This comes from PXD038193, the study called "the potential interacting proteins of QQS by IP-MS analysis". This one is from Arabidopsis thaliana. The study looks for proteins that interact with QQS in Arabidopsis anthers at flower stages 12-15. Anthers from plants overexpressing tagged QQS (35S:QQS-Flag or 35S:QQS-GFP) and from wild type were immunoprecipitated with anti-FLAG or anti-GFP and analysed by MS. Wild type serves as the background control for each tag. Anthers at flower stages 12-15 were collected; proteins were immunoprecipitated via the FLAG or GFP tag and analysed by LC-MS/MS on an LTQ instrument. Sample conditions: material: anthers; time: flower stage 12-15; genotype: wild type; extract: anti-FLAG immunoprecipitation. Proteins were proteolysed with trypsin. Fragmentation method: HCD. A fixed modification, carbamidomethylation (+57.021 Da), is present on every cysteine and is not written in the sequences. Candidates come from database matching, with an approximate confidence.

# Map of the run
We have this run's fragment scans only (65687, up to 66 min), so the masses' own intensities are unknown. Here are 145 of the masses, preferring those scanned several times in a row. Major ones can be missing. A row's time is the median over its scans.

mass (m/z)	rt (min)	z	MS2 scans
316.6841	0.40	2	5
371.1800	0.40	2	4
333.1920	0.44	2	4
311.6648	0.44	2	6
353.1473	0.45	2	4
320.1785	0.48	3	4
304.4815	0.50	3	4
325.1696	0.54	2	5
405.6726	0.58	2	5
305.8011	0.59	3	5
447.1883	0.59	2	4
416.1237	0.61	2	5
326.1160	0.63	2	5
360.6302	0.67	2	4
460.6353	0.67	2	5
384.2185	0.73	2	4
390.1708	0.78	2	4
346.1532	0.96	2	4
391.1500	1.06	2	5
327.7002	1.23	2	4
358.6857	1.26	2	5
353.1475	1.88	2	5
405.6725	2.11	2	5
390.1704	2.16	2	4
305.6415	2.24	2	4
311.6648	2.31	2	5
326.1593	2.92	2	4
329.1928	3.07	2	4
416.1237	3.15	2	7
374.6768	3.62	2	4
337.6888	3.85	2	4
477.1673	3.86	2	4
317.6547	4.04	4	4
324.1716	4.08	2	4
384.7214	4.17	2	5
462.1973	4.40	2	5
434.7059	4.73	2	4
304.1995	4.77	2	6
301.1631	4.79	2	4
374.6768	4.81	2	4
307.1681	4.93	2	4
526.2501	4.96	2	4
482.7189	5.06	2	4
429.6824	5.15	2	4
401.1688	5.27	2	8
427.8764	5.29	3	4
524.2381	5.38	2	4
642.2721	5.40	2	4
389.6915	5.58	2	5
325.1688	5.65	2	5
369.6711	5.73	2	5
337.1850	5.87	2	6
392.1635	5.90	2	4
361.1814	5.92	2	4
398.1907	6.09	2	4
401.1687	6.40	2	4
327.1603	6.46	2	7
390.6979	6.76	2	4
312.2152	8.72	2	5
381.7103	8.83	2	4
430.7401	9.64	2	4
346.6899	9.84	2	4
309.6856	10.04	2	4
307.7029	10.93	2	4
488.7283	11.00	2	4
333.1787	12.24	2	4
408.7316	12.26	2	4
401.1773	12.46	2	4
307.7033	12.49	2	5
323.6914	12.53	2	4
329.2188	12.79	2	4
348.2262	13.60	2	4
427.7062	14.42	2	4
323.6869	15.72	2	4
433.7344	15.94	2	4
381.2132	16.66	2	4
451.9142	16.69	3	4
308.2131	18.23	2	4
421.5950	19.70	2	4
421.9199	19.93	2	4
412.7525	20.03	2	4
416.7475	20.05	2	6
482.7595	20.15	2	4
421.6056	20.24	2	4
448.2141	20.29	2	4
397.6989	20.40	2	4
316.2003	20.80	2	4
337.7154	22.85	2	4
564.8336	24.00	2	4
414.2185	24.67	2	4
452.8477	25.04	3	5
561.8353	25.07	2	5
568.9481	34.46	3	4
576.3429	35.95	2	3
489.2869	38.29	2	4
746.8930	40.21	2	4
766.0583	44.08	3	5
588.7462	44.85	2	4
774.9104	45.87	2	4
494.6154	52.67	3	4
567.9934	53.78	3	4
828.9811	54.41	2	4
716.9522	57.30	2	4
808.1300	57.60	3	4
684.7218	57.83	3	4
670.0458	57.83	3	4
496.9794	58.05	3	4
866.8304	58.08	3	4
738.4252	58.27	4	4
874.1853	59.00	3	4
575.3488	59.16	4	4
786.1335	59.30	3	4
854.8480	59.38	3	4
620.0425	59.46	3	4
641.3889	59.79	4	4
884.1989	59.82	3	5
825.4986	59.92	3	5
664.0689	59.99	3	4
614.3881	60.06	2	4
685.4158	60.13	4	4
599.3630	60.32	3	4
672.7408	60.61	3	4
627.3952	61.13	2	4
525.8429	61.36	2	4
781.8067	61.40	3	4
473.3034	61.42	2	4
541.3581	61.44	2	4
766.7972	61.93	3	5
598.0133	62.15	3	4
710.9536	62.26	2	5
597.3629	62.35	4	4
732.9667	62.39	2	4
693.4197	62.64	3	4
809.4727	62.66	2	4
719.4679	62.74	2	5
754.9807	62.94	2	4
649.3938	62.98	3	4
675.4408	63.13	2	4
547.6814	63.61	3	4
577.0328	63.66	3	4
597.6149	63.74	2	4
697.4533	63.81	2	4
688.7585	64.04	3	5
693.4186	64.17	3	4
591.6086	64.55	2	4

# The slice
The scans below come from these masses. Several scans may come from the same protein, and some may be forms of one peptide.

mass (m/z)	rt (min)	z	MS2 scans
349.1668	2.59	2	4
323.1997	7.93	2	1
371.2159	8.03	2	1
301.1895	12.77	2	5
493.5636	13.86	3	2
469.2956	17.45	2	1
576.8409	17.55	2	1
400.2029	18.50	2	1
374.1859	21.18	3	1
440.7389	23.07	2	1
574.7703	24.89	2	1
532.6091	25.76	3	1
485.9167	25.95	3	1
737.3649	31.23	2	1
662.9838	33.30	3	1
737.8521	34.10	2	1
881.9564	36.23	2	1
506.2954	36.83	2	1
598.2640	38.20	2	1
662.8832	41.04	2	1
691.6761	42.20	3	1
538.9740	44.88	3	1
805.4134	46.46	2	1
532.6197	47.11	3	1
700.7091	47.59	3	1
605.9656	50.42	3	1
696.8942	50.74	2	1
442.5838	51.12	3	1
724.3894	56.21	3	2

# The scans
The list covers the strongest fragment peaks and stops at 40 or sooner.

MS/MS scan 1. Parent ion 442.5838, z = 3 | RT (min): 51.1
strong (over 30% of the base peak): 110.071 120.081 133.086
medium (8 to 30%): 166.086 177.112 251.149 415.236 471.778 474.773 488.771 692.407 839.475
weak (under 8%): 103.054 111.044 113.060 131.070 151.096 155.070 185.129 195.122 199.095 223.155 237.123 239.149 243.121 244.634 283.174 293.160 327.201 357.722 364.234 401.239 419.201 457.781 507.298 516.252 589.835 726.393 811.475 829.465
Peptide matches:
1) FDRPPLLHLAF (99%)
Protein: Ubiquitin-activating enzyme E1 1 (UBA1, P93028) (or a close relative)
Annotated peaks: 166.086: y1 | 237.123: y2 | 589.835: y10^2+ | 419.201: b3 | 516.252: b4 | 726.393: b6 | 839.475: b7 | 488.771: b8^2+ | 811.475: a7 | 185.129: int. LA | 223.155: int. LH-28 | 251.149: int. LH | 364.234: int. LLH | 110.071: imm(H) | 120.081: imm(F)

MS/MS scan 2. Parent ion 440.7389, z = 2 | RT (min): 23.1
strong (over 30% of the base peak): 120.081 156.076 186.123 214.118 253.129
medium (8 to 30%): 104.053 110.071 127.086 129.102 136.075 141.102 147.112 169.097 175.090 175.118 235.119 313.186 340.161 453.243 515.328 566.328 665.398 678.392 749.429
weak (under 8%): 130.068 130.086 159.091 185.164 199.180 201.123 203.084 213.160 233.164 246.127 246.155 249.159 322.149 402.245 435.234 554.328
Peptide matches:
1) MAYLQVR (85%)
Protein: Anthranilate synthase alpha subunit 2, chloroplastic (ASA2, P32069)
Annotated peaks: 175.118: y1 | 402.245: y3 | 515.328: y4 | 678.392: y5 | 749.429: y6 | 203.084: b2 | 175.090: a2 | 104.053: imm(M) | 136.075: imm(Y)

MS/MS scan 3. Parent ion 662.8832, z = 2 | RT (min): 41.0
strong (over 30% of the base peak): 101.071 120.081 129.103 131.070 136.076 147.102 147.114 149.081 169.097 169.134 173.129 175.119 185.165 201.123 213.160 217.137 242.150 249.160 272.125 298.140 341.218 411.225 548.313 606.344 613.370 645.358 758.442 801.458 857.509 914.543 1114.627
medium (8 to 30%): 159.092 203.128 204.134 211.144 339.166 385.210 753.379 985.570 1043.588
Peptide matches:
1) IPAELGTLQNLR (99%)
Protein: Leucine-rich repeat (LRR) family protein (MFB13.23, F4K217)
Annotated peaks: 175.119: y1 | 801.458: y7 | 914.543: y8 | 1043.588: y9 | 1114.627: y10 | 606.344: y11^2+ | 211.144: b2 | 411.225: b4 | 101.071: imm(Q)
Likely interfering peptide: VLQQVIEQLQK/2 at m/z 663.39, with 147.114: y1 | 213.160: b2 | 341.218: b3 | 645.358: y5 | 758.442: y6 | 857.509: y7 | 985.570: y8

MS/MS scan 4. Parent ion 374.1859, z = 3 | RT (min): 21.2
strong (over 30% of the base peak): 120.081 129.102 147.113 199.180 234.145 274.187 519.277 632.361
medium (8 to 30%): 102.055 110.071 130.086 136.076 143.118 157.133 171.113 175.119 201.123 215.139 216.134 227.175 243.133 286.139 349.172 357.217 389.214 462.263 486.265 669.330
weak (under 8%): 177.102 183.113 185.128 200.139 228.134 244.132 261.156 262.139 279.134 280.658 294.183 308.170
Peptide matches:
1) FNHDIEAFK (45%)
Protein: tRNA-dihydrouridine(47) synthase [NAD(P)(+)]-like (At4g38890, Q9T0J6), if the peptide is right
Annotated peaks: 147.113: y1 | 294.183: y2 | 183.113: y3^2+ | 129.102: y1-18 | 130.086: y1-17 | 102.055: imm(E) | 110.071: imm(H) | 120.081: imm(F)

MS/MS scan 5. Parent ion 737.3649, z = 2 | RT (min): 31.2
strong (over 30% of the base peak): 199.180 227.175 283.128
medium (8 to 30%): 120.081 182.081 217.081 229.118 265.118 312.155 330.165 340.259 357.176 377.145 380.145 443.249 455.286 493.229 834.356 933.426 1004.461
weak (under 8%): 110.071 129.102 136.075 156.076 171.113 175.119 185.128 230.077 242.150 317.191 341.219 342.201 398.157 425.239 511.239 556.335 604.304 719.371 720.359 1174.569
Peptide matches:
1) ADIGIAVDDATDAAR (99%)
Protein: ATPase 6, plasma membrane-type (AHA6, Q9SH76) (or a close relative)
Annotated peaks: 175.119: y1 | 317.191: y3 | 604.304: y6 | 834.356: y8 | 933.426: y9 | 1004.461: y10 | 1174.569: y12 | 357.176: b4

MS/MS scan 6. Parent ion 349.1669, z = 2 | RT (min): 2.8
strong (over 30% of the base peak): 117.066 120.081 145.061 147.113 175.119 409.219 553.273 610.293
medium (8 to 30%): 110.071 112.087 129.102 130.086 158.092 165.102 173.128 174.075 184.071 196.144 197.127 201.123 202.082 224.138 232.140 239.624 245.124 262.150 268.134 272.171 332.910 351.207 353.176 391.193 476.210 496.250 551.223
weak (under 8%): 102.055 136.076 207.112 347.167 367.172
Peptide matches:
1) GSGSFSR (65%)
2) GSGFSSR (10%)
Different peptides fit this precursor.
Protein: Protein PAT1 homolog 1 (PAT1H1, F4J077) (or a close relative), if the peptide is right
Annotated peaks under the best match: 175.119: y1 | 262.150: y2 | 409.219: y3 | 496.250: y4 | 553.273: y5 | 145.061: b2 | 202.082: b3 | 158.092: y1-17 | 245.124: y2-17 | 239.624: y4-18^2+ | 268.134: y5-18^2+ | 184.071: b3-18 | 117.066: a2 | 112.087: imm(R-17) | 120.081: imm(F)

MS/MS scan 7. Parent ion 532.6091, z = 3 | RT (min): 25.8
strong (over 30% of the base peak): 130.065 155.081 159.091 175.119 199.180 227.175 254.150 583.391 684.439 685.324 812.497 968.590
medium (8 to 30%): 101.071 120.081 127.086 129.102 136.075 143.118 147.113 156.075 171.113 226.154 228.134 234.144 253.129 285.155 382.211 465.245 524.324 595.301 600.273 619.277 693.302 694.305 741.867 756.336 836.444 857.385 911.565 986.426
Peptide matches:
1) ILGLNVETHSENNR (99%)
Protein: a variant or close relative of 3-phosphoshikimate 1-carboxyvinyltransferase, chloroplastic (At2g45300, P05466)
Annotated peaks: 175.119: y1 | 619.277: y5 | 756.336: y6 | 857.385: y7 | 986.426: y8 | 600.273: y10^2+ | 685.324: y12^2+ | 741.867: y13^2+ | 227.175: b2 | 199.180: a2 | 285.155: int. GLN

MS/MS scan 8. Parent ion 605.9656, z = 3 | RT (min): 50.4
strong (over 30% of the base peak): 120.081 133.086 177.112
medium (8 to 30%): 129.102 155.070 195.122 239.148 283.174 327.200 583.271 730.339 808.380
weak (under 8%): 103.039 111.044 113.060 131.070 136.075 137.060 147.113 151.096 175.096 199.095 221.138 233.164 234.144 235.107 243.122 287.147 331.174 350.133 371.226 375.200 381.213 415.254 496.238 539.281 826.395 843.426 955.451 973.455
Peptide matches:
1) EALKDPGDFLFSDFSK (99%)
Protein: Ubiquitin-activating enzyme E1 1 (UBA1, P93028)
Annotated peaks: 147.113: y1 | 234.144: y2 | 381.213: y3 | 496.238: y4 | 583.271: y5 | 730.339: y6 | 843.426: y7 | 826.395: b8 | 973.455: b9 | 129.102: y1-18 | 539.281: b5-18 | 808.380: b8-18 | 955.451: b9-18 | 350.133: int. FSD | 120.081: imm(F)

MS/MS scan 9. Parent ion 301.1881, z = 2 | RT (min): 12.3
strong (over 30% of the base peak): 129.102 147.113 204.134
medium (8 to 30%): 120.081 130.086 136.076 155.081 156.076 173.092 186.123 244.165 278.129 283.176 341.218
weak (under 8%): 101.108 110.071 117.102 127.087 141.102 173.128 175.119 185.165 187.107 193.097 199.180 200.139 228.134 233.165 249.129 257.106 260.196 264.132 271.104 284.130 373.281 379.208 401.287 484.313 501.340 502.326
Peptide matches: unassigned

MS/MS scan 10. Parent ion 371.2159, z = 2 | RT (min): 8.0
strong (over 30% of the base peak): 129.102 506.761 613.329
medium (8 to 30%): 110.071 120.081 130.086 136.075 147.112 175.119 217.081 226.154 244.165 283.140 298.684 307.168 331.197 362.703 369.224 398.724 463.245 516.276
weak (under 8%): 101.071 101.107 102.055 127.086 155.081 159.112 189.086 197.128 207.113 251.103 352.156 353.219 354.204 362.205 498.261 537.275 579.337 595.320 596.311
Peptide matches:
1) KPGQSPK (50%)
Annotated peaks: 147.112: y1 | 244.165: y2 | 331.197: y3 | 516.276: y5 | 613.329: y6 | 307.168: y6^2+ | 226.154: b2 | 498.261: b5 | 595.320: b6 | 129.102: y1-18 | 130.086: y1-17 | 101.107: a1 | 362.703: precursor-17^2+ | 127.086: int. PG-28 | 155.081: int. PG | 283.140: int. PGQ | 101.071: imm(Q)

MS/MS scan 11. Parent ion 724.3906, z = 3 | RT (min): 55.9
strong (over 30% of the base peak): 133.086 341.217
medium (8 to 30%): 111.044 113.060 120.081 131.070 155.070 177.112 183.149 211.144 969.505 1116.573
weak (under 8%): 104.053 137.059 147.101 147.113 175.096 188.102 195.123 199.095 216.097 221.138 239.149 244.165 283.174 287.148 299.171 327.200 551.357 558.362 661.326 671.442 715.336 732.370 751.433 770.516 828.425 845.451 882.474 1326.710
Peptide matches:
1) NTFANLALPLFSMAEPLPPK (99%)
Protein: Ubiquitin-activating enzyme E1 1 (UBA1, P93028)
Annotated peaks: 147.113: y1 | 244.165: y2 | 341.217: y3 | 551.357: y5 | 751.433: y7 | 882.474: y8 | 969.505: y9 | 1116.573: y10 | 1326.710: y12 | 216.097: b2 | 661.326: b6 | 732.370: b7 | 845.451: b8 | 715.336: b7-17 | 828.425: b8-17 | 188.102: a2 | 299.171: int. ANL | 104.053: imm(M) | 120.081: imm(F)

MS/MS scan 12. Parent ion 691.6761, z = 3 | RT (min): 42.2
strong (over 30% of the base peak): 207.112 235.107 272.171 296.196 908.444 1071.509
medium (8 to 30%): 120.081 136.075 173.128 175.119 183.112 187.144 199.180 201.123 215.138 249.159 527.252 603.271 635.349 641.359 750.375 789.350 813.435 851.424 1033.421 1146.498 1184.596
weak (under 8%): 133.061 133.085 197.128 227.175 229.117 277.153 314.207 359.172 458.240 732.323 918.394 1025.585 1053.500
Peptide matches:
1) LIAEALGDDGCGVHLDYVR (60%)
Protein: Ribokinase (RBSK, A1A6H3), if the peptide is right
Annotated peaks: 175.119: y1 | 227.175: b2 | 199.180: a2 | 136.075: imm(Y)
Likely interfering peptide: SFLDEWESDPR/2 at m/z 690.81, with 235.107: b2 | 272.171: y2 | 603.271: y5 | 789.350: y6 | 918.394: y7 | 1033.421: y8

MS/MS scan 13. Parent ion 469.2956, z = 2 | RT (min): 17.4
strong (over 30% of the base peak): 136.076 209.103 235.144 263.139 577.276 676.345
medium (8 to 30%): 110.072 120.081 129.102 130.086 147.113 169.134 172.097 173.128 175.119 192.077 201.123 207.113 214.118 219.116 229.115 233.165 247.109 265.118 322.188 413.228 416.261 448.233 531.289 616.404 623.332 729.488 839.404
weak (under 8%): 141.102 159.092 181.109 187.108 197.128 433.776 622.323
Peptide matches:
1) AHILVSGIK (80%)
Protein: SUMO-activating enzyme subunit 1A (SAE1A, Q8VY78), if the peptide is right
Annotated peaks: 147.113: y1 | 616.404: y6 | 729.488: y7 | 433.776: y8^2+ | 209.103: b2 | 322.188: b3 | 129.102: y1-18 | 130.086: y1-17 | 181.109: a2 | 110.072: imm(H)

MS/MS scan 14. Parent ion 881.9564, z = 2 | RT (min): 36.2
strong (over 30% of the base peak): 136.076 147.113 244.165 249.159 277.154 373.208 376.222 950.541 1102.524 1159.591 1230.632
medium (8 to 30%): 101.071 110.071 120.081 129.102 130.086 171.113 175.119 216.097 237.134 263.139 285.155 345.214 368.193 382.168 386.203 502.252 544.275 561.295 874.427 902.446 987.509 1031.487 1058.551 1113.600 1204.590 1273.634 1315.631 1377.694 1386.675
Peptide matches:
1) LGSQFATAIQNASETPK (99%)
Protein: Protein PLASTID TRANSCRIPTIONALLY ACTIVE 16, chloroplastic (PTAC16, Q9STF2)
Annotated peaks: 147.113: y1 | 244.165: y2 | 345.214: y3 | 874.427: y8 | 987.509: y9 | 1058.551: y10 | 1159.591: y11 | 1230.632: y12 | 1377.694: y13 | 171.113: b2 | 386.203: b4 | 129.102: y1-18 | 130.086: y1-17 | 368.193: b4-18 | 101.071: imm(Q) | 120.081: imm(F)

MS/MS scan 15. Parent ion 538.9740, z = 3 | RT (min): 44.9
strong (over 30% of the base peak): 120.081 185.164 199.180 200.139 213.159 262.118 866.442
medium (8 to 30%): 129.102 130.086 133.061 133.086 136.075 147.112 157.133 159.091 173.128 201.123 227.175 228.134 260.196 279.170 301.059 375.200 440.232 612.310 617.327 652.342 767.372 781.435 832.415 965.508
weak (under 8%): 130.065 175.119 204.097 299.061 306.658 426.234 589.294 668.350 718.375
Peptide matches:
1) LISIATAINTGQGDLK (90%)
Protein: Ubiquitin-activating enzyme E1 1 (UBA1, P93028)
Annotated peaks: 147.112: y1 | 260.196: y2 | 617.327: y6 | 718.375: y7 | 832.415: y8 | 227.175: b2 | 129.102: y1-18 | 130.086: y1-17 | 199.180: a2

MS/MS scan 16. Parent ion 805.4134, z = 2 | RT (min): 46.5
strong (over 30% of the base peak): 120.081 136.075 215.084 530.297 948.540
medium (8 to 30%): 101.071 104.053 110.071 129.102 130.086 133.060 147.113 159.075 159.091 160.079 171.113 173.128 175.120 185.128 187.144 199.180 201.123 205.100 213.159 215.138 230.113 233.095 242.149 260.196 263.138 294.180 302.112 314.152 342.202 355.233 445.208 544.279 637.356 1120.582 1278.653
Peptide matches:
1) MTVGTGDPTLTFELK (99%)
Protein: AP-2 complex subunit alpha-1 (ALPHA-ADR, Q8LPL6)
Annotated peaks: 147.113: y1 | 260.196: y2 | 637.356: y5 | 948.540: y8 | 1120.582: y10 | 1278.653: y12 | 233.095: b2 | 129.102: y1-18 | 130.086: y1-17 | 215.084: b2-18 | 314.152: b3-18 | 205.100: a2 | 104.053: imm(M) | 120.081: imm(F)

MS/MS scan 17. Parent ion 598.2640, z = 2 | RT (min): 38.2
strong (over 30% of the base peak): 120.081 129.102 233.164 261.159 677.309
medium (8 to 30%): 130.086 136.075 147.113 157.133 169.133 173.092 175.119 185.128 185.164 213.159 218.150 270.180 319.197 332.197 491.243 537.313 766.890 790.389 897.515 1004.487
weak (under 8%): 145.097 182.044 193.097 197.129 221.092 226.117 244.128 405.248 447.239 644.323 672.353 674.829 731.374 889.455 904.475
Peptide matches:
1) DM(ox)AWTVWDR (50%)
2) SSDSSSSHSSVK with an M+1 precursor (10%)
Different peptides fit this precursor.
Protein: Ubiquitin-activating enzyme E1 1 (UBA1, P93028), if the peptide is right
Annotated peaks under the best match: 175.119: y1
Likely interfering peptide: FLALTDKDVLGEGDTAK/3 at m/z 598.32, with 147.113: y1 | 218.150: y2 | 261.159: b2 | 319.197: y3 | 332.197: b3 | 491.243: y5 | 677.309: y7 | 790.389: y8 | 904.475: b8 | 1004.487: y10

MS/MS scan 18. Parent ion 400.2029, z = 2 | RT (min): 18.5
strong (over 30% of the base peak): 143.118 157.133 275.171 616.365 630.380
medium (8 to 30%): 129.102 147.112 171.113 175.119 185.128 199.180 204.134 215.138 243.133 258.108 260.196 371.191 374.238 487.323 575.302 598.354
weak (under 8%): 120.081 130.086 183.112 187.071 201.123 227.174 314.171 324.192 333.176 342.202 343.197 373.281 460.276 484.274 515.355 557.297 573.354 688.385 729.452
Peptide matches:
1) TAFFEGK (90%)
Protein: tRNA-dihydrouridine(47) synthase [NAD(P)(+)]-like (At4g38890, Q9T0J6)
Annotated peaks: 147.112: y1 | 204.134: y2 | 333.176: y3 | 129.102: y1-18 | 130.086: y1-17 | 120.081: imm(F)

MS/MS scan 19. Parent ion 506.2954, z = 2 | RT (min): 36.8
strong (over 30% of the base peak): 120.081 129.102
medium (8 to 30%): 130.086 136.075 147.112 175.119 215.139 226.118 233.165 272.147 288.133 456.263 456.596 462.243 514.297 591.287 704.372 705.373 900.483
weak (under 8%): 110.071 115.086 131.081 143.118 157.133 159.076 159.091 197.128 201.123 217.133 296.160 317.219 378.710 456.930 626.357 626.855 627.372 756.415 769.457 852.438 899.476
Peptide matches:
1) ELAALPELR (90%)
Protein: Leucine-rich repeat (LRR) family protein (MFB13.23, F4K217)
Annotated peaks: 175.119: y1 | 514.297: y4 | 627.372: y5 | 769.457: y7 | 296.160: b3-18 | 215.139: a2

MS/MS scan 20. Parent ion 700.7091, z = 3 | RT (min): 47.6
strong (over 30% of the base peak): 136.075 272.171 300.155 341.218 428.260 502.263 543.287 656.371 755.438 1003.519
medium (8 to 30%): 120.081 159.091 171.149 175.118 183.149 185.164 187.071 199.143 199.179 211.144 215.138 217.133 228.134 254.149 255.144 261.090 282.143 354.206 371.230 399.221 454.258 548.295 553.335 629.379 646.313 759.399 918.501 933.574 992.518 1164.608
Peptide matches:
1) PLTAAVTAAGGNASYVLDGVPR (90%)
Protein: 3-phosphoshikimate 1-carboxyvinyltransferase, chloroplastic (At2g45300, P05466)
Annotated peaks: 175.118: y1 | 272.171: y2 | 428.260: y4 | 543.287: y5 | 656.371: y6 | 755.438: y7 | 918.501: y8 | 211.144: b2 | 553.335: b6 | 255.144: y2-17 | 1164.608: b14-18 | 183.149: a2 | 215.138: int. LT | 254.149: int. GVP | 136.075: imm(Y)

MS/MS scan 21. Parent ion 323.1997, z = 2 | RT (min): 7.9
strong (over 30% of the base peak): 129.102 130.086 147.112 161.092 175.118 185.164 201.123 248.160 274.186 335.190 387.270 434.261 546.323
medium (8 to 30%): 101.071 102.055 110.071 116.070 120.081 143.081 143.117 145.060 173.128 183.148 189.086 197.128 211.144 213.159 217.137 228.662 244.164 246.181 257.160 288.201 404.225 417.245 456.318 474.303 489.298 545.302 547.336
Peptide matches: none found

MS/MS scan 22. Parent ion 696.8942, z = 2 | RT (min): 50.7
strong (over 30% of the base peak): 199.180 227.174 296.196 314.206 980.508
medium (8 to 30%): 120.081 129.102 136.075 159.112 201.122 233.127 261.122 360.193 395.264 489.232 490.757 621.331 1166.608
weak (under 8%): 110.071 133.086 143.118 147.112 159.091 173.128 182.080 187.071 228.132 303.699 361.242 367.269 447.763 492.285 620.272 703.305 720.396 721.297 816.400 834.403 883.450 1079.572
Peptide matches:
1) LISVPYVEMTLK (99%)
Protein: 3-phosphoshikimate 1-carboxyvinyltransferase, chloroplastic (At2g45300, P05466)
Annotated peaks: 147.112: y1 | 361.242: y3 | 492.285: y4 | 621.331: y5 | 720.396: y6 | 883.450: y7 | 980.508: y8 | 490.757: y8^2+ | 1079.572: y9 | 1166.608: y10 | 227.174: b2 | 314.206: b3 | 129.102: y1-18 | 296.196: b3-18 | 395.264: b4-18 | 199.180: a2 | 173.128: int. IS-28 | 201.122: int. IS | 233.127: int. PY-28 | 261.122: int. PY | 360.193: int. VPY | 489.232: int. PYVE | 620.272: int. PYVEM | 136.075: imm(Y)

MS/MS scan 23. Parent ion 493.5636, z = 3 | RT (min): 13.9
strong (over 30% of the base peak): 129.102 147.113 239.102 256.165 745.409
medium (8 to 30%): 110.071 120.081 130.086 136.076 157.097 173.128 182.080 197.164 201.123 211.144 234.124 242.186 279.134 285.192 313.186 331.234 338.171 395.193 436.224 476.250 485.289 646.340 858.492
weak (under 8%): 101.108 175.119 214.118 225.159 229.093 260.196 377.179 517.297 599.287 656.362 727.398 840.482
Peptide matches:
1) NFSSTETLHAEDK (60%)
Protein: Ubiquitin carboxyl-terminal hydrolase 3 (UBP3, O24454) (or a close relative), if the peptide is right
Annotated peaks: 147.113: y1 | 599.287: y5 | 129.102: y1-18 | 130.086: y1-17 | 234.124: a2 | 101.108: imm(K) | 110.071: imm(H) | 120.081: imm(F)
Likely interfering peptide: KLVEADALK/2 at m/z 493.80, with 242.186: b2 | 260.196: y2 | 331.234: y3 | 517.297: y5 | 646.340: y6 | 656.362: b6 | 727.398: b7 | 745.409: y7 | 840.482: b8 | 858.492: y8

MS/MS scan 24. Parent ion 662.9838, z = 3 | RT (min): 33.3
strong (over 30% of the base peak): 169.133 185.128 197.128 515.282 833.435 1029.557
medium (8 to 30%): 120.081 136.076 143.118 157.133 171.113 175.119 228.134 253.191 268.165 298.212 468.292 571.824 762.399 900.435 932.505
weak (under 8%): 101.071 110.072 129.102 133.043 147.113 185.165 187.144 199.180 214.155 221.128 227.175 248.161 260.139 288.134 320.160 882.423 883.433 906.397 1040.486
Peptide matches:
1) QLGADVECTLGTNCPPVR (60%)
Protein: 3-phosphoshikimate 1-carboxyvinyltransferase, chloroplastic (At2g45300, P05466), if the peptide is right
Annotated peaks: 175.119: y1 | 468.292: y4 | 900.435: y8 | 882.423: y8-18 | 101.071: a1 | 214.155: a2 | 133.043: imm(C(cam)) | 883.433: y8-18 13C

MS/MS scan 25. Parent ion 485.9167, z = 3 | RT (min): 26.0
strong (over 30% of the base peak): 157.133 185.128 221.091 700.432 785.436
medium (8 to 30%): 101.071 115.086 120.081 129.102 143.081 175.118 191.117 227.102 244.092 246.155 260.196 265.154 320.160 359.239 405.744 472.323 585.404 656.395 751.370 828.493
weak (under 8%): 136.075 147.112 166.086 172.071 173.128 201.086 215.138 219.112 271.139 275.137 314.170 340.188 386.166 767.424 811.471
Peptide matches:
1) GNVVTVMDHGASLR (60%)
Protein: Anthranilate synthase alpha subunit 2, chloroplastic (ASA2, P32069), if the peptide is right
Annotated peaks: 175.118: y1 | 172.071: b2 | 271.139: b3
Likely interfering peptide: AAQDILLAR/2 at m/z 485.78, with 143.081: b2 | 246.155: y2 | 359.239: y3 | 386.166: b4 | 472.323: y4 | 585.404: y5 | 700.432: y6 | 828.493: y7

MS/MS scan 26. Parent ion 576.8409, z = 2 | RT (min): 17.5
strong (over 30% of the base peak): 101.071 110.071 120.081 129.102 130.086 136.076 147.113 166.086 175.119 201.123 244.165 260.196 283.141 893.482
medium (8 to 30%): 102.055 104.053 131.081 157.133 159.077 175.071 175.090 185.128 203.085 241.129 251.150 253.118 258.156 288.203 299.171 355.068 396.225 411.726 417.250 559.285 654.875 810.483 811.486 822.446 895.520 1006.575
Peptide matches:
1) TRPGPALEAIK (90%)
Protein: Vacuolar protein sorting-associated protein 60.2 (VPS60-2, Q9FMC5)
Annotated peaks: 147.113: y1 | 260.196: y2 | 895.520: y9 | 258.156: b2 | 822.446: b8 | 411.726: b8^2+ | 893.482: b9 | 1006.575: b10 | 129.102: y1-18 | 130.086: y1-17 | 241.129: b2-17 | 102.055: imm(E)

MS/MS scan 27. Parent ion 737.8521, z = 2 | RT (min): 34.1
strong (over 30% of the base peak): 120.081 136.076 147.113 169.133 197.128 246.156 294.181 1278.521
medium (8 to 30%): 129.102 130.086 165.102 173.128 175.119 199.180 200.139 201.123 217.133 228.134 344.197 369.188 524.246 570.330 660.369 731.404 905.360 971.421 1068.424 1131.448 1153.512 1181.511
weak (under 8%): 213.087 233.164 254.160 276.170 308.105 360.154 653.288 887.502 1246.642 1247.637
Peptide matches:
1) RPDEEYDYLFK (90%)
Protein: Ras-related protein RABA2a (RABA2A, O04486)
Annotated peaks: 147.113: y1 | 294.181: y2 | 570.330: y4 | 254.160: b2 | 369.188: b3 | 905.360: b7 | 1068.424: b8 | 1181.511: b9 | 129.102: y1-18 | 130.086: y1-17 | 276.170: y2-18 | 1153.512: a9 | 120.081: imm(F) | 136.076: imm(Y)

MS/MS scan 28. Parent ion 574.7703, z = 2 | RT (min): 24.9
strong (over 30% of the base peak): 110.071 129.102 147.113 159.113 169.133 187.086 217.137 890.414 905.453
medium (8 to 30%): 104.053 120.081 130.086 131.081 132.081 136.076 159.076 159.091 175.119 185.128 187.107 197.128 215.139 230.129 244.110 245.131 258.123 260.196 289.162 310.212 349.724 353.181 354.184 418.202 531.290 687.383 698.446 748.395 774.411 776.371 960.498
Peptide matches:
1) AWNNMIENR with an M+1 precursor (99%)
Protein: ATPase 6, plasma membrane-type (AHA6, Q9SH76)
Annotated peaks: 175.119: y1 | 289.162: y2 | 418.202: y3 | 531.290: y4 | 776.371: y6 | 890.414: y7 | 258.123: b2 | 230.129: a2 | 104.053: imm(M) | 159.091: imm(W)

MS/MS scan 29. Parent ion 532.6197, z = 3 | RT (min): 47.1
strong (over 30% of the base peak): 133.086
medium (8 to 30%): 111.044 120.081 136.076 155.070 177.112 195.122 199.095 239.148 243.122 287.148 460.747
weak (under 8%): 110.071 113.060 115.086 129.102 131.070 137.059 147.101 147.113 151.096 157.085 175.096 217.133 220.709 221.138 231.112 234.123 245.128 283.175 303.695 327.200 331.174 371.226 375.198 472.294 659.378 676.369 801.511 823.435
Peptide matches:
1) LYEKAAPFLDIMGK (55%)
Protein: Glyoxylate/succinic semialdehyde reductase 2, chloroplastic (GLYR2, F4I907), if the peptide is right
Annotated peaks: 147.113: y1 | 823.435: y7 | 676.369: b6 | 460.747: b8^2+ | 129.102: y1-18 | 120.081: imm(F) | 136.076: imm(Y)

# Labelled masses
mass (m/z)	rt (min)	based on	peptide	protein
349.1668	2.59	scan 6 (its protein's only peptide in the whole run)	GSGSFSR (uncertain)	PAT1H1 (or a close relative), if the peptide is right (rests on one peptide)
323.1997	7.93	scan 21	not assigned	-
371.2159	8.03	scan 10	KPGQSPK (uncertain)	-
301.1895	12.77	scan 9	not assigned	-
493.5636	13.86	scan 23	NFSSTETLHAEDK (uncertain)	UBP3 (or a close relative), if the peptide is right
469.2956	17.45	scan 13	AHILVSGIK (uncertain)	SAE1A, if the peptide is right
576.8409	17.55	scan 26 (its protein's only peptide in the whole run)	TRPGPALEAIK	VPS60-2 (rests on one peptide)
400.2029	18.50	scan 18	TAFFEGK	At4g38890
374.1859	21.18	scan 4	FNHDIEAFK (only a guess)	At4g38890, if the peptide is right
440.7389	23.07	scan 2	MAYLQVR	ASA2
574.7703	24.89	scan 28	AWNNMIENR with an M+1 precursor	AHA6
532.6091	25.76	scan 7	ILGLNVETHSENNR	a variant or close relative of At2g45300
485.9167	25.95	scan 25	GNVVTVMDHGASLR (uncertain)	ASA2, if the peptide is right
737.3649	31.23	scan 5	ADIGIAVDDATDAAR	AHA6 (or a close relative)
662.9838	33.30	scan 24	QLGADVECTLGTNCPPVR (uncertain)	At2g45300, if the peptide is right
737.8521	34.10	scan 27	RPDEEYDYLFK	RABA2A
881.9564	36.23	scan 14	LGSQFATAIQNASETPK	PTAC16
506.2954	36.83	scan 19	ELAALPELR	MFB13.23
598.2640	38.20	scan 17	DM(ox)AWTVWDR (uncertain)	UBA1, if the peptide is right
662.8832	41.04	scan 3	IPAELGTLQNLR	MFB13.23
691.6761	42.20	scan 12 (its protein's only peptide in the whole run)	LIAEALGDDGCGVHLDYVR (uncertain)	RBSK, if the peptide is right (rests on one peptide)
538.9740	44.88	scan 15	LISIATAINTGQGDLK	UBA1
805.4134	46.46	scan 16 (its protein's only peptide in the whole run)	MTVGTGDPTLTFELK	ALPHA-ADR (rests on one peptide)
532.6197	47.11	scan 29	LYEKAAPFLDIMGK (uncertain)	GLYR2, if the peptide is right
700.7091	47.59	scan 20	PLTAAVTAAGGNASYVLDGVPR	At2g45300
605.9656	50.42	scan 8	EALKDPGDFLFSDFSK	UBA1
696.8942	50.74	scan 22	LISVPYVEMTLK	At2g45300
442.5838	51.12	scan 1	FDRPPLLHLAF	UBA1 (or a close relative)
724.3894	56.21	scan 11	NTFANLALPLFSMAEPLPPK	UBA1

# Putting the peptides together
- Scans 1, 8, 11 and 15: 4 peptides of Ubiquitin-activating enzyme E1 1 (UBA1, P93028). These scans cover residues 334-360, 385-400 and 955-974 of its 1080 residues. 1 of the peptides could also come from a close relative. Scan 17 may belong here too.
- Scans 3 and 19: 2 peptides of Leucine-rich repeat (LRR) family protein (MFB13.23, F4K217). These scans cover residues 177-185 and 198-209 of its 339 residues.
- Scans 5 and 28: 2 peptides of ATPase 6, plasma membrane-type (AHA6, Q9SH76). These scans cover residues 601-615 and 851-859 of its 949 residues. 1 of the peptides could also come from a close relative.
- Scans 7, 20 and 22: 3 peptides of 3-phosphoshikimate 1-carboxyvinyltransferase, chloroplastic (At2g45300, P05466) or of its close relatives. Scan 24 may belong here too.